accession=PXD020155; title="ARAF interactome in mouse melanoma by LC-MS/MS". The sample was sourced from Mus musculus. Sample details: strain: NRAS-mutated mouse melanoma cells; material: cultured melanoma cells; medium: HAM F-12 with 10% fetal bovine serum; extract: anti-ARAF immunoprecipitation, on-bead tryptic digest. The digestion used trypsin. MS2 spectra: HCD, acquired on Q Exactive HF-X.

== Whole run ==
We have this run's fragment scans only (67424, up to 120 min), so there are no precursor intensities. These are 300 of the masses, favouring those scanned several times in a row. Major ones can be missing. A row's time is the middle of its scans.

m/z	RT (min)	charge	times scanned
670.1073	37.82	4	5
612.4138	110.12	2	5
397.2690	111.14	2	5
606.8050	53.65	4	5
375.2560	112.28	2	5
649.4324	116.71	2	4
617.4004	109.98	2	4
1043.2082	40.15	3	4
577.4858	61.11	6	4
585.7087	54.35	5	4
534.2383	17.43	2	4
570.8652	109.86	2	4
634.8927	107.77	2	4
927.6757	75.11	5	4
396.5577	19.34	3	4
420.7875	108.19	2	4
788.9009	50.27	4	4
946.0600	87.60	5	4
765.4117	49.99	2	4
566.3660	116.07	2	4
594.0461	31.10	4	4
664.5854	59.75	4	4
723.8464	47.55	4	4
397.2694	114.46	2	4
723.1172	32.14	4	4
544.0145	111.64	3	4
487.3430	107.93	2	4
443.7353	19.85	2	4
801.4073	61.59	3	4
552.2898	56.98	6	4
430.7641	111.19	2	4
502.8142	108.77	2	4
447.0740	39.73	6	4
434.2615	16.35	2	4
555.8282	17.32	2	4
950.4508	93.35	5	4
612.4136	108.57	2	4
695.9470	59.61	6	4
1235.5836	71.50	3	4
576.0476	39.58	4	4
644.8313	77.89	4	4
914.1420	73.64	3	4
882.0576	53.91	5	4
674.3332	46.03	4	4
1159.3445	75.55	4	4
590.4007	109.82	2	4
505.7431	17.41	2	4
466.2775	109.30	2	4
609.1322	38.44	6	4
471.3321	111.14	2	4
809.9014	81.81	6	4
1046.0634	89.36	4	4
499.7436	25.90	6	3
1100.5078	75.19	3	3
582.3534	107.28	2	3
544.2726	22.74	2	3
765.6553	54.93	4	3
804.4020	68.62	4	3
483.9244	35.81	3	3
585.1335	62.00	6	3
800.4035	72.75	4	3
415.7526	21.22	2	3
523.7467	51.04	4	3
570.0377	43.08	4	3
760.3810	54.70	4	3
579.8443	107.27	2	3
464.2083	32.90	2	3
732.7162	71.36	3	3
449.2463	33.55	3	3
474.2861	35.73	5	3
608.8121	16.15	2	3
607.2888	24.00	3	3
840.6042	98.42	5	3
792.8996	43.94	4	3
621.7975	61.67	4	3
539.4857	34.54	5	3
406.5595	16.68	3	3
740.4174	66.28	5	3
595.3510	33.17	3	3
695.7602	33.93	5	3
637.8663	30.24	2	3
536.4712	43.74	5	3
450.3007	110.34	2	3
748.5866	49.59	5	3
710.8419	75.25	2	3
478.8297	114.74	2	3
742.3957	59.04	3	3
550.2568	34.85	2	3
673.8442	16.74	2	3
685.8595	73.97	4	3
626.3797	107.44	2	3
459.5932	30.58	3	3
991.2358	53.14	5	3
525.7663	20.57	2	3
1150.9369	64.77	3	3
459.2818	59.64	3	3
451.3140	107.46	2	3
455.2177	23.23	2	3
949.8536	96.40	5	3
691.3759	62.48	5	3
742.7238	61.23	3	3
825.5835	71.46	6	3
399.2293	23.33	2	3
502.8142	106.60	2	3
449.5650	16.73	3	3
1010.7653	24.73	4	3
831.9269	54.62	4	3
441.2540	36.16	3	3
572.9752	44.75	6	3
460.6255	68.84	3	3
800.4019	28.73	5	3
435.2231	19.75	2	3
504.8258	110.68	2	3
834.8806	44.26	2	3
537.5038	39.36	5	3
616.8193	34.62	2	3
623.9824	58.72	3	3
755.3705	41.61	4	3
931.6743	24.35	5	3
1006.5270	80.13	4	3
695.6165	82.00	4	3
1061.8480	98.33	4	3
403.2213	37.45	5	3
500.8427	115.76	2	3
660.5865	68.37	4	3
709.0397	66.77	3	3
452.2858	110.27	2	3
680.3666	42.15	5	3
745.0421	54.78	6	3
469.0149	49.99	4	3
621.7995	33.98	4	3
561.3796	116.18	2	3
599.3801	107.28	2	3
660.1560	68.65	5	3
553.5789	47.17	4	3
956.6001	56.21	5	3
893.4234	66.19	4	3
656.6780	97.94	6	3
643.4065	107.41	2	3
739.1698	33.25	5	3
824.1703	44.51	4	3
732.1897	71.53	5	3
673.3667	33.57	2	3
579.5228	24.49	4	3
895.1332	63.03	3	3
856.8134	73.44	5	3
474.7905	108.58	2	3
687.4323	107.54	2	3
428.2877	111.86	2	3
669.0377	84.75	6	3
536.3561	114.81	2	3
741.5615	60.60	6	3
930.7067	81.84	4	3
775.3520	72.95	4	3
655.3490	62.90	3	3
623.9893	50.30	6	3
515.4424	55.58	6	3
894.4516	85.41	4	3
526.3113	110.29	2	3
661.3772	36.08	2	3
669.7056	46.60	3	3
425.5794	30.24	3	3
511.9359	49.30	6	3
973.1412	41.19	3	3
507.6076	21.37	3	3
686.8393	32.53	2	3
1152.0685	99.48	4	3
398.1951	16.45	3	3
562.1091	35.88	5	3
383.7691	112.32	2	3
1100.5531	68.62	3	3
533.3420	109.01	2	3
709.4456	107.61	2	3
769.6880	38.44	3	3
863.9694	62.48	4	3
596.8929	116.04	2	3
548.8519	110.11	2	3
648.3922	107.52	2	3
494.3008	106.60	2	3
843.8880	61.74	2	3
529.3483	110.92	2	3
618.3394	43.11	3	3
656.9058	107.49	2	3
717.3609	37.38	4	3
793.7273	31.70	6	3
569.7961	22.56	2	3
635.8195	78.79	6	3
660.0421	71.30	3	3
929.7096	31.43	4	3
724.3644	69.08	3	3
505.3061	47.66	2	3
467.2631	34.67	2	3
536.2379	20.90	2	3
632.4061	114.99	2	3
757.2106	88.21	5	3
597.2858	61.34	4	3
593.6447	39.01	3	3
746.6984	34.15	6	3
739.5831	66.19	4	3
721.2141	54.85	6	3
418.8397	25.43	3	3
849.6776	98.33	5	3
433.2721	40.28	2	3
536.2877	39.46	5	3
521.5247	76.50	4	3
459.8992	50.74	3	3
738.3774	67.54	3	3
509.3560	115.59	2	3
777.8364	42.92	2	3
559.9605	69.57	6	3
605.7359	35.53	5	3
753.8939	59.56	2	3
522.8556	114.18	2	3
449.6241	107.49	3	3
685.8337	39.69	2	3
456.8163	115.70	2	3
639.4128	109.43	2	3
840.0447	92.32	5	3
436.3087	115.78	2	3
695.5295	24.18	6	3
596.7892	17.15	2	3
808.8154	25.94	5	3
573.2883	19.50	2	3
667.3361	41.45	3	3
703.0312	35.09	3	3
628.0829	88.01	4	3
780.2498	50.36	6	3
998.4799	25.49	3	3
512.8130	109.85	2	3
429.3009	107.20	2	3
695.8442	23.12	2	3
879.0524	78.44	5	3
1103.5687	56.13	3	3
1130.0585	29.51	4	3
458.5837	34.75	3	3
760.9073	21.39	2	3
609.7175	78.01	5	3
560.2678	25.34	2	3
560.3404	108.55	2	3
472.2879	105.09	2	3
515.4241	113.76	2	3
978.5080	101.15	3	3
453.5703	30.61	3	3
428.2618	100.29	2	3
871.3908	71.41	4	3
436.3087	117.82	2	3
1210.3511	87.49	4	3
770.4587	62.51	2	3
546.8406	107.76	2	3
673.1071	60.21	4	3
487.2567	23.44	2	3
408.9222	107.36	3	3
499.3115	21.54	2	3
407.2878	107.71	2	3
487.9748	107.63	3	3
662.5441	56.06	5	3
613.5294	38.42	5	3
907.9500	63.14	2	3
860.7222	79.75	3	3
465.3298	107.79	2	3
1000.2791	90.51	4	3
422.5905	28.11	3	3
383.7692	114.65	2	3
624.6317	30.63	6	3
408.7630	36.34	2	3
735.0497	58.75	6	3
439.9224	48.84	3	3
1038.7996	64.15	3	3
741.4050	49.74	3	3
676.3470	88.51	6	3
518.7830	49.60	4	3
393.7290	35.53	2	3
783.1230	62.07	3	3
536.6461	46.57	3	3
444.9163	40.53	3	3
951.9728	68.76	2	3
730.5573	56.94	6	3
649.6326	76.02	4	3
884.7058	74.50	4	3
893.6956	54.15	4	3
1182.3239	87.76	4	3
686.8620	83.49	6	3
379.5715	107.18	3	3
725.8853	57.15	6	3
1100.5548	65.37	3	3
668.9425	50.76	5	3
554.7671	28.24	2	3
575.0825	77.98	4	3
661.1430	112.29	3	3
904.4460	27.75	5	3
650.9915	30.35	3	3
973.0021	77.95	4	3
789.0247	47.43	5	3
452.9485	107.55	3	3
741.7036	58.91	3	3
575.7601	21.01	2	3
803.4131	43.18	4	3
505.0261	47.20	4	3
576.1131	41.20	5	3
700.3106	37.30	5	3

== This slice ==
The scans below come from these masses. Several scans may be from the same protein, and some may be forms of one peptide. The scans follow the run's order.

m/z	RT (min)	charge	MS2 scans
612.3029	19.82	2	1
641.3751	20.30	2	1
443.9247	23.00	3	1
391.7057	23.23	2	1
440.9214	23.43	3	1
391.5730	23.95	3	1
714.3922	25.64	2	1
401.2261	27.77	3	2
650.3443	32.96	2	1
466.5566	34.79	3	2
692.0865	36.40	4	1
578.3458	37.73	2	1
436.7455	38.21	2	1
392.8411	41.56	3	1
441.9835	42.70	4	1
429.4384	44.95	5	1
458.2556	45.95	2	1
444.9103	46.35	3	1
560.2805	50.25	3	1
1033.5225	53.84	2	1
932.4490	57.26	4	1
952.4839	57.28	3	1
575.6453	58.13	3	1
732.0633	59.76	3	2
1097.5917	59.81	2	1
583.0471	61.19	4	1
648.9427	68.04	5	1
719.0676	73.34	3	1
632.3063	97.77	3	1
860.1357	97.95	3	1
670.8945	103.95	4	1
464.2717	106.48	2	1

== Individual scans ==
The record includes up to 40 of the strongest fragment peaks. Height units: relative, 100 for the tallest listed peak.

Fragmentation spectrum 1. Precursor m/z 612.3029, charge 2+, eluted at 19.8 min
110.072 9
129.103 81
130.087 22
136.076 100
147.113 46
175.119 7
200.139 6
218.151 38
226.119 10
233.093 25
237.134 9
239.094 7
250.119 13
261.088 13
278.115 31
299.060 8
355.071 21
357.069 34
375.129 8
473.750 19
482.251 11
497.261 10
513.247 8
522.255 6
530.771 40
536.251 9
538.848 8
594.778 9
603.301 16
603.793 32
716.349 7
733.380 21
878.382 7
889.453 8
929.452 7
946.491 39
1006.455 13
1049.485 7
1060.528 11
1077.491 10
Proposed peptide: YNGGVGRCAQAK - 99%
Assignments: 136.076 imm(Y), 129.103 y1-H2O, 147.113 y1, 530.771 y11(2+), 946.491 y10, 218.151 y2, 603.793 p-NH3(2+), 278.115 b2, 130.087 y1-NH3, 733.380 y7, 473.750 y10(2+), 603.301 p-H2O(2+), 1006.455 b10, 250.119 a2, 261.088 b2-NH3, 1060.528 y11, 1077.491 b11, 375.129 b4-NH3, 716.349 y7-NH3, 200.139 y2-H2O, 522.255 y11-NH3(2+)

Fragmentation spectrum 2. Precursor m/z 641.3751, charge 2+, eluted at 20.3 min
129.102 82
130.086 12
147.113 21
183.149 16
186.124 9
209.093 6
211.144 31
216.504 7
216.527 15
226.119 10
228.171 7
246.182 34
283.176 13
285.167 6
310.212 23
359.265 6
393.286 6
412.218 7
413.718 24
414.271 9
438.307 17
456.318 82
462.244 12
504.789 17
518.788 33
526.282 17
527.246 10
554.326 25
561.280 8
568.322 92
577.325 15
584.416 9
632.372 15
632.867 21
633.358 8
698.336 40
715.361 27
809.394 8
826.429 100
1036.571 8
Proposed peptide: AGREFHKPLVK - 99%
Assignments: 826.429 b7, 568.322 b10(2+), 129.102 y1-H2O, 456.318 y4, 698.336 b6, 246.182 y2, 518.788 b9(2+), 211.144 int. PL, 413.718 b7(2+), 310.212 int. PLV, 147.113 y1, 632.867 p-NH3(2+), 438.307 y4-H2O, 183.149 int. PL-CO, 632.372 p-H2O(2+), 462.244 b8(2+), 130.086 y1-NH3, 584.416 y5, 1036.571 b9, 809.394 b7-NH3, 561.280 b5, 228.171 y2-H2O, 285.167 b3, 359.265 y3

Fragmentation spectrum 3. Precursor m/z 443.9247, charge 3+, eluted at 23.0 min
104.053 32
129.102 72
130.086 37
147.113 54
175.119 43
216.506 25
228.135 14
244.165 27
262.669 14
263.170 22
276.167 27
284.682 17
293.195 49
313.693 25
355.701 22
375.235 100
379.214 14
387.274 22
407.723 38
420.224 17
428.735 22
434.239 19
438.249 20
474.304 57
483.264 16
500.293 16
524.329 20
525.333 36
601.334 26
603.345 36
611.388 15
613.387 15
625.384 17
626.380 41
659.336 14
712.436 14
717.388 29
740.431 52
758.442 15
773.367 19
Proposed peptide: KGRSAINEVVTR - 99%
Assignments: 375.235 y3, 474.304 y4, 175.119 y1, 603.345 y5, 717.388 y6, 276.167 y2, 601.334 y11(2+), 355.701 b7-NH3(2+), 428.735 b8(2+), 438.249 p-NH3(3+), 420.224 b8-NH3(2+), 483.264 b5-NH3, 500.293 b5

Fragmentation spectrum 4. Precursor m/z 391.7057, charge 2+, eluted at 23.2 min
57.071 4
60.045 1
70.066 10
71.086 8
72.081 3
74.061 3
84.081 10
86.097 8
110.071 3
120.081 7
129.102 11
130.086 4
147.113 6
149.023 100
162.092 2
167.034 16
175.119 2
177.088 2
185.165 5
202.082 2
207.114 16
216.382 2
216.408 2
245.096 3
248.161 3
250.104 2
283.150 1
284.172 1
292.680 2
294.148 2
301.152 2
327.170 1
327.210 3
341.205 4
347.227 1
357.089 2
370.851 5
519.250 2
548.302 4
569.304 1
Proposed peptide: SFSNVTK - 70% / another sequence or form - 30%
Assignments: 207.114 a2, 129.102 y1-H2O, 84.081 imm(K-NH3), 120.081 imm(F), 147.113 y1, 548.302 y5, 130.086 y1-NH3, 74.061 imm(T), 72.081 imm(V), 248.161 y2, 294.148 a3, 60.045 a1, 347.227 y3

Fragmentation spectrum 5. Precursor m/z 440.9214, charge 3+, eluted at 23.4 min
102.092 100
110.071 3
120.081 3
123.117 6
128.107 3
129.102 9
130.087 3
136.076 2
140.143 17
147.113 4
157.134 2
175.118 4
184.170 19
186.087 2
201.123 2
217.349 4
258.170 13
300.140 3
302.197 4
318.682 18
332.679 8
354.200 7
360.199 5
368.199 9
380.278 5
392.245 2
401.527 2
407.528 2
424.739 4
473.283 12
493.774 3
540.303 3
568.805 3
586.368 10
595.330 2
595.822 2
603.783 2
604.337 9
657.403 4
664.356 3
Proposed peptide: IQREHALLNAR - 99%
Assignments: 473.283 y4, 586.368 y5, 604.337 y10(2+), 368.199 b6(2+), 332.679 b5(2+), 360.199 y3, 175.118 y1, 657.403 y6, 424.739 b7(2+), 110.071 imm(H), 664.356 b5, 540.303 y9(2+), 595.822 y10-NH3(2+), 595.330 y10-H2O(2+)

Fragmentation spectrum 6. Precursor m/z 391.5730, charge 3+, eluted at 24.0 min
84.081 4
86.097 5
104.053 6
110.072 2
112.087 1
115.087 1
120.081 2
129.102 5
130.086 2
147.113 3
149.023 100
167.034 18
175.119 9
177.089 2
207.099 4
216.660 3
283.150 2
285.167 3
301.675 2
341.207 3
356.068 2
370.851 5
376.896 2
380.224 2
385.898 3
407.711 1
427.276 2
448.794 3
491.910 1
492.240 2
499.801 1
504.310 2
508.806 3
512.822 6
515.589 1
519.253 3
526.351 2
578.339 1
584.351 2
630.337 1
Proposed peptide: MQRTIVIRR - 90%
Assignments: 175.119 y1, 104.053 imm(M), 512.822 y8-NH3(2+), 86.097 imm(L/I), 448.794 y7-NH3(2+), 385.898 p-NH3(3+), 526.351 y4-NH3, 427.276 y3-NH3, 630.337 b5, 112.087 imm(R-NH3), 499.801 b8(2+)

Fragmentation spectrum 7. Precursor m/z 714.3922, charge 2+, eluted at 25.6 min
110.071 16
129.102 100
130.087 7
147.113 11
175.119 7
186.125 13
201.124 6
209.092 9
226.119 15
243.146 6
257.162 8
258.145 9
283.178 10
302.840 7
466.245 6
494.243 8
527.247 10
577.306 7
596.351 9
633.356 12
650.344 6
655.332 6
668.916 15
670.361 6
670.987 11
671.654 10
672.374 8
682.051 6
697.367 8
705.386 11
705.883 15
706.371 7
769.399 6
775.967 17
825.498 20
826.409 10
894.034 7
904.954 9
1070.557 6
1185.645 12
Proposed peptide: KNFASNHIQLQK - 90%
Assignments: 129.102 y1-H2O, 110.071 imm(H), 705.883 p-NH3(2+), 226.119 b2-NH3, 1185.645 y10, 147.113 y1, 705.386 p-H2O(2+), 258.145 y2-NH3, 257.162 y2-H2O, 577.306 b10(2+), 130.087 y1-NH3, 243.146 b2, 650.344 y11(2+)

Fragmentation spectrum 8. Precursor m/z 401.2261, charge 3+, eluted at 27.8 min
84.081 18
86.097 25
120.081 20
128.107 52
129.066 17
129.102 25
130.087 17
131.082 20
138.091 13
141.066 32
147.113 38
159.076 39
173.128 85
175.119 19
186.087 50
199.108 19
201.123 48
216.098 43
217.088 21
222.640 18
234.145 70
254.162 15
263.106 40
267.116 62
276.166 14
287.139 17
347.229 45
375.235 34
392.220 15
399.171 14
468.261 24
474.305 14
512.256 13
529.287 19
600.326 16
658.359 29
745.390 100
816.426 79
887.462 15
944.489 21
Relative to scan 3, the neutral mass is about 128.10 Da lighter. Shared peaks include that scan's y1, y2, y3 and y4.
Proposed peptide: GRSAINEVVTR - 90%
Assignments: 375.235 y3, 86.097 imm(L/I), 468.261 b5-NH3, 175.119 y1, 474.305 y4, 276.166 y2

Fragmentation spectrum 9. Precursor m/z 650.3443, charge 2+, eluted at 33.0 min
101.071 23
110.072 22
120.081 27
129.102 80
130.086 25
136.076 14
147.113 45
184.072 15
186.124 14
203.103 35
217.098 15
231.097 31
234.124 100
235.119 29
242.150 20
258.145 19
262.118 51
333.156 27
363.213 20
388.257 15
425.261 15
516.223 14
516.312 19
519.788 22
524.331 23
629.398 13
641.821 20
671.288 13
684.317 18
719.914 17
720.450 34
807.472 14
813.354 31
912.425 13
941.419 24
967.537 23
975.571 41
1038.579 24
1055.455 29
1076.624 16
Proposed peptide: NFASNHIQLQK - 99%
Assignments: 234.124 a2, 129.102 y1-H2O, 262.118 b2, 147.113 y1, 120.081 imm(F), 333.156 b3, 130.086 y1-NH3, 1038.579 y9, 967.537 y8, 101.071 imm(Q), 519.788 y9(2+), 110.072 imm(H), 641.821 p-NH3(2+), 242.150 int. IQ, 258.145 y2-NH3, 516.312 y4, 388.257 y3, 516.223 b5-H2O, 912.425 b8, 629.398 y5, 671.288 b6

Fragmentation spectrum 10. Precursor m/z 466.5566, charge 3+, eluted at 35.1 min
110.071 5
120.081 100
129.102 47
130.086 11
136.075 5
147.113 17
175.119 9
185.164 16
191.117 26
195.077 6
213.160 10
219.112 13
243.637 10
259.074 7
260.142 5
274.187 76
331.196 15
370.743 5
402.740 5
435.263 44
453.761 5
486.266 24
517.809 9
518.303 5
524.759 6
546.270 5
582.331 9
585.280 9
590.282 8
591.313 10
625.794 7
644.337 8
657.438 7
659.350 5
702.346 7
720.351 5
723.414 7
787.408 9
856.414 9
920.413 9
Proposed peptide: FAMKEM(ox)GTPDVR - 99%
Assignments: 120.081 imm(F), 274.187 y2, 191.117 a2, 486.266 y4, 219.112 b2, 243.637 y4(2+), 920.413 y8, 175.119 y1, 856.414 y8-CH4SO, 644.337 y6, 590.282 y10(2+), 625.794 y11(2+), 524.759 y9(2+), 260.142 int. MK

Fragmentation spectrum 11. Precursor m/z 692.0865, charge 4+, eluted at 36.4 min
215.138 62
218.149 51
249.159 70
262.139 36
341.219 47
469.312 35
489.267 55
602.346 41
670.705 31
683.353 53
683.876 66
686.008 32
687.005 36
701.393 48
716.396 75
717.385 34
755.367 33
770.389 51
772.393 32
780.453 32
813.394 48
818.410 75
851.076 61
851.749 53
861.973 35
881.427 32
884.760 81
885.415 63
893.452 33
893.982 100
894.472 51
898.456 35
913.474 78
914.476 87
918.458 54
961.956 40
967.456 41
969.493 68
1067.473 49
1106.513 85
Proposed peptide: ITDSEASKPKDVQDAIAQS(ph)PEKEAK - 85% / another sequence or form - 15%
Assignments: 884.760 y24(3+), 969.493 y9-H3PO4, 215.138 b2, 851.076 y23(3+), 218.149 y2, 770.389 y7-H3PO4, 1067.473 y9, 701.393 y6, 967.456 y17(2+), 898.456 y8-H3PO4

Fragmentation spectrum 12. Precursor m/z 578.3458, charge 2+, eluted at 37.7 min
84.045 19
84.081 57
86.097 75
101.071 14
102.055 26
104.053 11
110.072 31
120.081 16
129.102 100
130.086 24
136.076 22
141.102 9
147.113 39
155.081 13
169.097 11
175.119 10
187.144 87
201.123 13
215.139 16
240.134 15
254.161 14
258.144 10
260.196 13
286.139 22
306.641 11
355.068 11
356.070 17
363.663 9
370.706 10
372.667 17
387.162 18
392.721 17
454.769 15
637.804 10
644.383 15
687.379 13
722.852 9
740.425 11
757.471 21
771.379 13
Proposed peptide: GDLLLNRVQK - 90%
Assignments: 129.102 y1-H2O, 86.097 imm(L/I), 84.081 imm(K-NH3), 147.113 y1, 130.086 y1-NH3, 286.139 b3, 757.471 y6, 84.045 imm(Q-NH3), 644.383 y5, 101.071 imm(Q), 258.144 a3

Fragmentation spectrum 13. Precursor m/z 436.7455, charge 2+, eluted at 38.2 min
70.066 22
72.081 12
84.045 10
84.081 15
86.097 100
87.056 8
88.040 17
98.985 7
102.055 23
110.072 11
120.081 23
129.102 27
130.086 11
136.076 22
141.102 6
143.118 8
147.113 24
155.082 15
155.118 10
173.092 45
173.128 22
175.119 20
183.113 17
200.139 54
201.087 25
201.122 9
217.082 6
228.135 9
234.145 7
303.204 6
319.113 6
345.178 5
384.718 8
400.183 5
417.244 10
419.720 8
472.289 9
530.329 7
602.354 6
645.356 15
Proposed peptide: NLDINGVK - 99%
Assignments: 86.097 imm(L/I), 200.139 a2, 129.102 y1-H2O, 147.113 y1, 88.040 imm(D), 84.081 imm(K-NH3), 645.356 y6, 72.081 imm(V), 130.086 y1-NH3, 417.244 y4, 228.135 b2, 87.056 a1, 530.329 y5, 303.204 y3, 400.183 int. DING

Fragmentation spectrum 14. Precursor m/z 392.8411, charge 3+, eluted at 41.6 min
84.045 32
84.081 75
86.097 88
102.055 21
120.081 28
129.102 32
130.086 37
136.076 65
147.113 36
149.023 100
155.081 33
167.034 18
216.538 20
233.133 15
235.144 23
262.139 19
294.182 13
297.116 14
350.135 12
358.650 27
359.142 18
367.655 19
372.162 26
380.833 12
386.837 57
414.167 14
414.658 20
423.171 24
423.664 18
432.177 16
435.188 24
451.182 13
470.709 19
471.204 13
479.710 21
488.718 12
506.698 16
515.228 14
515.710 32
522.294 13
Proposed peptide: EAIEGTYIDK and a calcium ion in place of two protons (+37.947 Da), position not fixed by the fragments - 40% / another sequence or form - 60%
Assignments: 86.097 imm(L/I), 84.081 imm(K-NH3), 136.076 imm(Y), 386.837 p-H2O(3+), 130.086 y1-NH3, 147.113 y1, 129.102 y1-H2O, 84.045 imm(E-H2O), 423.171 y7-H2O(2+), 102.055 a1, 479.710 y8-H2O(2+), 262.139 y2, 423.664 y7-NH3(2+), 432.177 y7(2+), 515.228 y9-H2O(2+), 488.718 y8(2+)

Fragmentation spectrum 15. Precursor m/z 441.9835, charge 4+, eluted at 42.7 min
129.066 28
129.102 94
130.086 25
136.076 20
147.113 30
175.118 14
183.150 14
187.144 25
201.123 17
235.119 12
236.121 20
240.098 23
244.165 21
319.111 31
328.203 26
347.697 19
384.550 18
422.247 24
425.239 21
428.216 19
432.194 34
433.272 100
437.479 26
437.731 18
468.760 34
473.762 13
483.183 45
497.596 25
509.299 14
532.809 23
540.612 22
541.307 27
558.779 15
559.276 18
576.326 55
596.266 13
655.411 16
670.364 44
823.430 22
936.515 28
Proposed peptide: QQEDISKLEERVYK - 99%
Assignments: 129.102 y1-H2O, 576.326 y9(2+), 483.183 b4-H2O, 468.760 y7(2+), 147.113 y1, 936.515 y7, 437.479 p-H2O(4+), 130.086 y1-NH3, 422.247 y10(3+), 240.098 b2-NH3, 532.809 y8(2+), 823.430 y6, 136.076 imm(Y), 347.697 y5(2+), 437.731 p-NH3(4+), 384.550 y9(3+), 596.266 b5-H2O

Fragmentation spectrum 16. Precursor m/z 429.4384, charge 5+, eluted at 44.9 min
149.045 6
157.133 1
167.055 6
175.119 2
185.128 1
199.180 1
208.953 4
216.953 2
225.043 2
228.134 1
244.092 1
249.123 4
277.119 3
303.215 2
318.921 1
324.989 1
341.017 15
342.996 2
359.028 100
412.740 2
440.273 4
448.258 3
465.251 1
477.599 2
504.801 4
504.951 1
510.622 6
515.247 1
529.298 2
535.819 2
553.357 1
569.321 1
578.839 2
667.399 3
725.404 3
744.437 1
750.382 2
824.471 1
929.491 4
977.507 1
Proposed peptide: SAINEVVTREYTINIHKR - 90%
Assignments: 510.622 y12(3+), 440.273 y3, 667.399 y5, 477.599 y11(3+), 175.119 y1, 303.215 y2, 515.247 b5, 553.357 y4

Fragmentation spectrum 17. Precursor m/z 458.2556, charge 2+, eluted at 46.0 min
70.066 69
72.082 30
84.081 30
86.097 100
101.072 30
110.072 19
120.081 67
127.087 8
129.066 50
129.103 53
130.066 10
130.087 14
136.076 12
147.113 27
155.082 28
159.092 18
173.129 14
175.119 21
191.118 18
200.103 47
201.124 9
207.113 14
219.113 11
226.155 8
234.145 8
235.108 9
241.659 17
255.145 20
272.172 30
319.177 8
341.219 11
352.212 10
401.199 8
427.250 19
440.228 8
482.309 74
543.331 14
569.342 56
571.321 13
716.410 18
Proposed peptide: GAAFSPIPR - 99%
Assignments: 86.097 imm(L/I), 482.309 y4, 70.066 imm(P), 120.081 imm(F), 569.342 y5, 129.066 b2, 200.103 b3, 272.172 y2, 101.072 a2, 175.119 y1, 255.145 y2-NH3, 716.410 y6, 191.118 int. AF-CO, 241.659 y4(2+), 207.113 int. FS-CO, 219.113 int. AF, 235.108 int. FS

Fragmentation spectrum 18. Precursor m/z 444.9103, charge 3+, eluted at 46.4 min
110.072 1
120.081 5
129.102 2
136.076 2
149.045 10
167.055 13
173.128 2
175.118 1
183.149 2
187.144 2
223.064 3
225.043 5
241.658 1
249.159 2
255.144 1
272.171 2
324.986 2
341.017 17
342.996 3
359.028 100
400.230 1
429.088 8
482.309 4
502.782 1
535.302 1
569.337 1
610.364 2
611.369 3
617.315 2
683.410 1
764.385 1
Compared with scan 17, the neutral mass is about 417.21 Da heavier. Recurring here: that scan's y1, y2, y4, y4(2+) and y5. Moved by the same mass: that scan's b3 to 617.315 (b6 here).
Proposed peptide: NFRGAAFSPIPR - 90%
Assignments: 120.081 imm(F), 482.309 y4, 272.171 y2, 617.315 b6, 569.337 y5, 764.385 b7, 175.118 y1, 255.144 y2-NH3, 241.658 y4(2+)

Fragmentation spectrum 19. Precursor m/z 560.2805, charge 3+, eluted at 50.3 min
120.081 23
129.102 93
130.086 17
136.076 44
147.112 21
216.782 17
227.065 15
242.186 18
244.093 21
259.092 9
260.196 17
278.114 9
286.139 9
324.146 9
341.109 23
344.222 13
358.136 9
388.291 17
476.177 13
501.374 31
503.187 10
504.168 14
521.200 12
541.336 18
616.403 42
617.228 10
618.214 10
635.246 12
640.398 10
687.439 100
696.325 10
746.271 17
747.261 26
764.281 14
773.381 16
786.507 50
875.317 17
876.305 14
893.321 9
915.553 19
Proposed peptide: QDNYNEEVADLKLK - 99%
Assignments: 687.439 y6, 129.102 y1-H2O, 786.507 y7, 136.076 imm(Y), 616.403 y5, 501.374 y4, 747.261 b6-NH3, 341.109 b3-NH3, 244.093 b2, 147.112 y1, 915.553 y8, 242.186 y2-H2O, 130.086 y1-NH3, 746.271 b6-H2O, 260.196 y2, 388.291 y3, 875.317 b7-H2O, 227.065 b2-NH3, 504.168 b4-NH3, 764.281 b6, 876.305 b7-NH3, 344.222 y6(2+), 521.200 b4, 635.246 b5, 617.228 b5-H2O, 618.214 b5-NH3, 503.187 b4-H2O, 278.114 int. NY, 358.136 b3, 286.139 int. VAD, 893.321 b7, 259.092 int. EE

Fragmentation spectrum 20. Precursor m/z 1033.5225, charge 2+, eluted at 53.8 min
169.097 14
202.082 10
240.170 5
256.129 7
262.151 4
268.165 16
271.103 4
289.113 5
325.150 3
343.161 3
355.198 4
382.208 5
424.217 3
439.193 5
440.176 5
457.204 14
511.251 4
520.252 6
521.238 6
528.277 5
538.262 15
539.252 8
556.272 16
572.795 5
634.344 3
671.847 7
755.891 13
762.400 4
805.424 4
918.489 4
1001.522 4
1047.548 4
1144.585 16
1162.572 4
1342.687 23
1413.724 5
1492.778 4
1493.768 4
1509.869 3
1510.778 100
Proposed peptide: none found

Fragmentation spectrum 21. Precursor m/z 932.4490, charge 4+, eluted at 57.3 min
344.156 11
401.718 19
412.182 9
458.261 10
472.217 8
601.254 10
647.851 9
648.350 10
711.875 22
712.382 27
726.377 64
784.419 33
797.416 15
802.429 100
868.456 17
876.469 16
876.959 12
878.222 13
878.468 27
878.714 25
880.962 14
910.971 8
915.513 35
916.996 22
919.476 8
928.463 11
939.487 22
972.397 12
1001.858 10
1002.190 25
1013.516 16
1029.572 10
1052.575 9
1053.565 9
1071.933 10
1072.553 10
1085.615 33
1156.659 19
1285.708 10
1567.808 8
Proposed peptide: SQQQEQQDPLEKQQLS(ph)PSPGQEAGILPETEKAK - 80% / SQQQEQQDPLEKQQLSPS(ph)PGQEAGILPETEKAK - 5%
The peaks do not settle the modification site.
Assignments (top candidate): 802.429 y7, 915.513 y8, 784.419 y15(2+), 1085.615 y10, 1156.659 y11, 401.718 y7(2+), 876.469 y17(2+), 972.397 b8, 344.156 b3, 1285.708 y12, 458.261 y8(2+), 601.254 b5, 412.182 int. PGQE, 1567.808 y15, 910.971 y18-H3PO4(2+), 472.217 b4

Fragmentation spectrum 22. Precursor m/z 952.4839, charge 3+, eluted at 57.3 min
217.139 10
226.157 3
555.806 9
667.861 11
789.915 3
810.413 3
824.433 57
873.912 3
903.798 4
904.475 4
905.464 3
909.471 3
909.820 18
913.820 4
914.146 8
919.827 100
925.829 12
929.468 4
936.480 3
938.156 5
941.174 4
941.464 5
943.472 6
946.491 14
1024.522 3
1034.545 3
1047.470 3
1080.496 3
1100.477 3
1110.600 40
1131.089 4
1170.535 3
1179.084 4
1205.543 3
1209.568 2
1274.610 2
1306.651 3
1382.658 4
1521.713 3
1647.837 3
Proposed peptide: SASPRPAPAETLRPFS(ph)PPQGPPPPPAR - 60% / another sequence or form - 40%
Assignments: 919.827 p-H3PO4(3+), 824.433 b16-H3PO4(2+), 1110.600 y11, 946.491 y17(2+), 667.861 b13(2+), 555.806 y11(2+), 1179.084 y22(2+), 1647.837 b16-H3PO4, 789.915 b15(2+), 1521.713 y14

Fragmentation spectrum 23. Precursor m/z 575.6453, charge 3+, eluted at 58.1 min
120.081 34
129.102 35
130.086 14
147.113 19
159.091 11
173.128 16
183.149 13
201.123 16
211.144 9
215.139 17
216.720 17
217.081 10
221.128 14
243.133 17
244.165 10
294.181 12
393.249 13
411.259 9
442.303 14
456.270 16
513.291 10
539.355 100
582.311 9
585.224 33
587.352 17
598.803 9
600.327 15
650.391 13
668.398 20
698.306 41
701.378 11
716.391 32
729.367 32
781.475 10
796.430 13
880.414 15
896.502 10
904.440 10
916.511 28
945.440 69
Proposed peptide: FGPLIVDWPHKAESK selected as M+1 - 60% / another sequence or form - 40%
Assignments: 129.102 y1-H2O, 120.081 imm(F), 147.113 y1, 130.086 y1-NH3, 796.430 y7, 159.091 imm(W), 598.803 y10(2+)

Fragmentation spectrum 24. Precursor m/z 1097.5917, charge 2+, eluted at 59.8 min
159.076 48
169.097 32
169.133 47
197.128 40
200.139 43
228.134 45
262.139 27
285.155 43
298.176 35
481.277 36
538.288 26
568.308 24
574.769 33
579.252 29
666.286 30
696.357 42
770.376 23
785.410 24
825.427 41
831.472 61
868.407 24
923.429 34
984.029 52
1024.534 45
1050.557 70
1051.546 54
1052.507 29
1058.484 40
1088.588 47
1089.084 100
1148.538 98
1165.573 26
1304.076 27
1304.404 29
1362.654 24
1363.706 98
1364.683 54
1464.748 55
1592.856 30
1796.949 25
Proposed peptide: NIGLGFKTPKEAIEGTYIDK - 99%
Assignments: 1089.084 p-NH3(2+), 1363.706 y12, 831.472 b8, 1464.748 y13, 984.029 y18(2+), 159.076 int. GT, 1088.588 p-H2O(2+), 1024.534 b19(2+), 228.134 b2, 200.139 a2, 285.155 b3, 696.357 y6, 1592.856 y14, 262.139 y2, 538.288 y4, 1796.949 y16

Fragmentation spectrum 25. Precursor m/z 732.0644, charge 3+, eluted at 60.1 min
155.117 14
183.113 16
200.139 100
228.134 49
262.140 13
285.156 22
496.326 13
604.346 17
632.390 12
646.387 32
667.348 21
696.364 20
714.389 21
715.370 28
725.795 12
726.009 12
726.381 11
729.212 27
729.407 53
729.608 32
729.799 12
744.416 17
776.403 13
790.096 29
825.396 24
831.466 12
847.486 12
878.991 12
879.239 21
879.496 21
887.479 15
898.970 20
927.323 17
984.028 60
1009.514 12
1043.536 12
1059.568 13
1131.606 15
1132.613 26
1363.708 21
Same neutral mass as scan 24, in a different charge state and at about the same time. The peaks in common include scan 24's b2, b3, b8, y2, y6, y12 and y18(2+).
Proposed peptide: NIGLGFKTPKEAIEGTYIDK - 90%
Assignments: 200.139 a2, 984.028 y18(2+), 228.134 b2, 825.396 y7, 285.156 b3, 1363.708 y12, 696.364 y6, 898.970 y16(2+), 262.140 y2, 831.466 b8, 1009.514 y9, 726.381 p-NH3(3+)

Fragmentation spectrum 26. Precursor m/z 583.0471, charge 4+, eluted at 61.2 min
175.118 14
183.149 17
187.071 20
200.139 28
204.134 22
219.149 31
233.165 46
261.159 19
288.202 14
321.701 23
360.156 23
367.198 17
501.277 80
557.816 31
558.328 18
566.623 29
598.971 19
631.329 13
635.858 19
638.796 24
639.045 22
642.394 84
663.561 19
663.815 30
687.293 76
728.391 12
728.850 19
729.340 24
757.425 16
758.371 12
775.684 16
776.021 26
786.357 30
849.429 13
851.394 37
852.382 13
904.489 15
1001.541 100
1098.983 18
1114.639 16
Proposed peptide: KAGEDGEVSGEGVLPFDPKELR - 99%
Assignments: 1001.541 y8, 642.394 y5, 501.277 y8(2+), 687.293 b7, 557.816 y9(2+), 786.357 b8, 200.139 b2, 321.701 y5(2+), 360.156 int. PFD, 187.071 int. GE, 635.858 y11(2+), 757.425 y6, 1114.639 y9, 904.489 y7, 175.118 y1, 288.202 y2, 758.371 a8

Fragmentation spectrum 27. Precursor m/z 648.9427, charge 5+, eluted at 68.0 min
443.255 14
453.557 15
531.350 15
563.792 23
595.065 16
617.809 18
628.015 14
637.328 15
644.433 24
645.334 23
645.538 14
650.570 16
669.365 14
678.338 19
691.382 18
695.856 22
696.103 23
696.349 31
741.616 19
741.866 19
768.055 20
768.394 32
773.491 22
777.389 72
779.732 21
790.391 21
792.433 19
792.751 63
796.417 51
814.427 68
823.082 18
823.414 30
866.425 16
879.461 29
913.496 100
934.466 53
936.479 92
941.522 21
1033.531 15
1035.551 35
Proposed peptide: unknown

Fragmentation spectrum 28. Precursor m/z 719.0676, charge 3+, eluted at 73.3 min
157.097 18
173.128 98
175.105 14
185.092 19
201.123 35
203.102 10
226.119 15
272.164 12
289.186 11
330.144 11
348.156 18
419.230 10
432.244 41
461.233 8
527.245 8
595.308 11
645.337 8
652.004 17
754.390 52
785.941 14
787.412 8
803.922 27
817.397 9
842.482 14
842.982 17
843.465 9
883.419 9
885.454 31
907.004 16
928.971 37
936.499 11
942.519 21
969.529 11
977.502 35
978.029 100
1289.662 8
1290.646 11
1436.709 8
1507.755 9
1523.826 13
Proposed peptide: TVAAELAIFRVFNKYPTSK - 90%
Assignments: 978.029 y17(2+), 173.128 a2, 432.244 y4, 201.123 b2, 942.519 y16(2+), 842.982 y14(2+) iso1, 907.004 y15(2+), 842.482 y14(2+), 785.941 y13(2+), 272.164 b3, 969.529 y17-NH3(2+), 595.308 y5, 419.230 y7(2+)

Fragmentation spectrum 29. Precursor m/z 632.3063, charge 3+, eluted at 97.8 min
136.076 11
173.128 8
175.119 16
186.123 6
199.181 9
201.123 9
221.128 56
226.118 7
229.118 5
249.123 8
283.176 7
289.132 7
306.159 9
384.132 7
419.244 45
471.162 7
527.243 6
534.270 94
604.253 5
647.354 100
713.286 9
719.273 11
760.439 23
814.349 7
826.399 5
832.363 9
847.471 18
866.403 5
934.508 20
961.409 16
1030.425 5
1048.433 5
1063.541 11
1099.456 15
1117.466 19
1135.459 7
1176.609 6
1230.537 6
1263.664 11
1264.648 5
Proposed peptide: TFDMHSLESSLIDIMR - 99%
Assignments: 647.354 y5, 534.270 y4, 221.128 a2, 419.244 y3, 760.439 y6, 934.508 y8, 1117.466 b10-H2O, 847.471 y7, 961.409 b8, 175.119 y1, 1263.664 y11, 1063.541 y9, 306.159 y2, 832.363 b7, 201.123 int. SL, 173.128 int. SL-CO, 249.123 b2, 384.132 int. DMH, 289.132 y2-NH3, 814.349 b7-H2O, 471.162 int. DMHS, 1230.537 b11-H2O, 229.118 int. ID, 1048.433 b9, 1030.425 b9-H2O

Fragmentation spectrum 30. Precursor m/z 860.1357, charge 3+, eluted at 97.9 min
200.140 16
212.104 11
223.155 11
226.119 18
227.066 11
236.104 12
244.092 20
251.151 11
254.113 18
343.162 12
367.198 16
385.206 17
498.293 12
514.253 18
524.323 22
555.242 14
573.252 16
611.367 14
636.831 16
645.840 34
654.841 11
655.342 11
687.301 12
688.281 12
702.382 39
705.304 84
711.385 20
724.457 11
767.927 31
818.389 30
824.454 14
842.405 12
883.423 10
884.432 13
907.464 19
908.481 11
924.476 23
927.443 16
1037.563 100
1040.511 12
Proposed peptide: AALEEPKGQIPSSLLLLLPTGSTEN - 90%
Assignments: 1037.563 b10, 705.304 y7, 702.382 b14-H2O(2+), 645.840 b13-H2O(2+), 767.927 b15(2+), 818.389 y8, 924.476 b9, 244.092 y2-H2O, 711.385 b14(2+), 514.253 b5, 385.206 b4, 573.252 int. PTGSTE, 367.198 b4-H2O, 687.301 y7-H2O, 343.162 int. PTGS, 688.281 y7-NH3, 498.293 int. PSSLL, 655.342 b13(2+) iso1, 654.841 b13(2+)

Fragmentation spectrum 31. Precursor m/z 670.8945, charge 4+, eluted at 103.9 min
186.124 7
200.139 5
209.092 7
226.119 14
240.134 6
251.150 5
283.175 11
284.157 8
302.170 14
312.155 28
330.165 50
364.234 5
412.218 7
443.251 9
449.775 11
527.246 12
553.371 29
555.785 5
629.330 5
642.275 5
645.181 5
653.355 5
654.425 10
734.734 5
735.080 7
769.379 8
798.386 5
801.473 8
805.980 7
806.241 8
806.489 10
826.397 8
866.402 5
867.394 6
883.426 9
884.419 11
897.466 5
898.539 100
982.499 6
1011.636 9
Proposed peptide: no peptide assigned

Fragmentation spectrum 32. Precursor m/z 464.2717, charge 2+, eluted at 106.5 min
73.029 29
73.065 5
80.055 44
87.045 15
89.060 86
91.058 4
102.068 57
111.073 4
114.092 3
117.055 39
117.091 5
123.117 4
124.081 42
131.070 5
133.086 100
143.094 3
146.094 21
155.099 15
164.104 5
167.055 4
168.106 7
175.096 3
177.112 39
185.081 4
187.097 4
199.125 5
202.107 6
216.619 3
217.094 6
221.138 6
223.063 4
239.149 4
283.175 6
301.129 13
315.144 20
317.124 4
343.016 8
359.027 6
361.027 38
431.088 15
Proposed peptide: unknown

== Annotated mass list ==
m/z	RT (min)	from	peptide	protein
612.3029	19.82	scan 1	YNGGVGRCAQAK	Rpl17
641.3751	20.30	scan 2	AGREFHKPLVK	Cpeb4 (or a close relative)
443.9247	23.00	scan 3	KGRSAINEVVTR	Rpl31
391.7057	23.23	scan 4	SFSNVTK (uncertain)	Ascc3, if the peptide is right
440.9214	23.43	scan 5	IQREHALLNAR	Ascc3
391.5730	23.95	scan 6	MQRTIVIRR	Rps11
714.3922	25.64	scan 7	KNFASNHIQLQK	Cpeb4
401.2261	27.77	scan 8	GRSAINEVVTR	Rpl31
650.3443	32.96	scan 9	NFASNHIQLQK	Cpeb4
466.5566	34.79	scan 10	FAMKEM(ox)GTPDVR	Rpl31
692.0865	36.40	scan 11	ITDSEASKPKDVQDAIAQS(ph)PEKEAK	Sltm
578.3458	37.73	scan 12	GDLLLNRVQK	Psmd6
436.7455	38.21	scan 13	NLDINGVK	Sltm
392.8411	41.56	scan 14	EAIEGTYIDK plus a calcium ion in place of two protons (+37.947 Da), site not determined (only a guess)	Rps11, if the peptide is right
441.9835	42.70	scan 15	QQEDISKLEERVYK	Msr1
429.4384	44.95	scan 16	SAINEVVTREYTINIHKR	Rpl31
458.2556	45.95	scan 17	GAAFSPIPR	Synpo
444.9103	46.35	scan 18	NFRGAAFSPIPR	Synpo
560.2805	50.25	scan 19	QDNYNEEVADLKLK	Ascc3
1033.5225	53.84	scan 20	unknown	-
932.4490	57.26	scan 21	SQQQEQQDPLEKQQLS(ph)PSPGQEAGILPETEKAK (site uncertain)	Cpeb4
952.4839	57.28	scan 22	SASPRPAPAETLRPFS(ph)PPQGPPPPPAR (uncertain)	Synpo, if the peptide is right
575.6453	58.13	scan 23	FGPLIVDWPHKAESK selected as M+1 (uncertain)	Cpeb4, if the peptide is right
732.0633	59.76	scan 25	NIGLGFKTPKEAIEGTYIDK	Rps11
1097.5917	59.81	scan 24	NIGLGFKTPKEAIEGTYIDK	Rps11
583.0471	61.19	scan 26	KAGEDGEVSGEGVLPFDPKELR	Ascc3
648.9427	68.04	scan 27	unknown	-
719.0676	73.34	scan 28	TVAAELAIFRVFNKYPTSK	Ascc3
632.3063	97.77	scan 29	TFDMHSLESSLIDIMR	Cpeb4
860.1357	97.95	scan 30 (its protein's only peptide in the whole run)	AALEEPKGQIPSSLLLLLPTGSTEN	Atxn2 (rests on one peptide)
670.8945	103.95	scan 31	unknown	-
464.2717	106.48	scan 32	unknown	-

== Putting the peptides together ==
- Scans 2, 7, 9, 21 and 29: 5 peptides of Cytoplasmic polyadenylation element-binding protein 4 (Cpeb4, Q7TN98). These scans cover residues 82-114, 336-347, 380-395 and 705-715 of its 729 residues. 1 of the peptides could also come from a close relative. Scan 23 may belong here too.
- Scans 3, 8, 10 and 16: 4 peptides of Large ribosomal subunit protein eL31 (Rpl31, P62900). These scans cover residues 12-32 and 52-63 of its 125 residues.
- Scans 5, 19, 26 and 28: 4 peptides of Activating signal cointegrator 1 complex subunit 3 (Ascc3, E9PZJ8). These scans cover residues 19-32, 353-385 and 1357-1375 of its 2198 residues. Scan 4 may belong here too.
- Scans 6, 24 and 25: 2 peptides of Small ribosomal subunit protein uS17 (Rps11, P62281). These scans cover residues 39-58 and 82-90 of its 158 residues. Scan 14 may belong here too.
- Scans 11 and 13: 2 peptides of SAFB-like transcription modulator (Sltm, Q8CH25). These scans cover residues 38-45 and 271-295 of its 1031 residues.
- Scans 17 and 18: 2 peptides of Synaptopodin (Synpo, E9Q3E2). These scans cover residues 1011-1022 of its 1100 residues. Scan 22 may belong here too.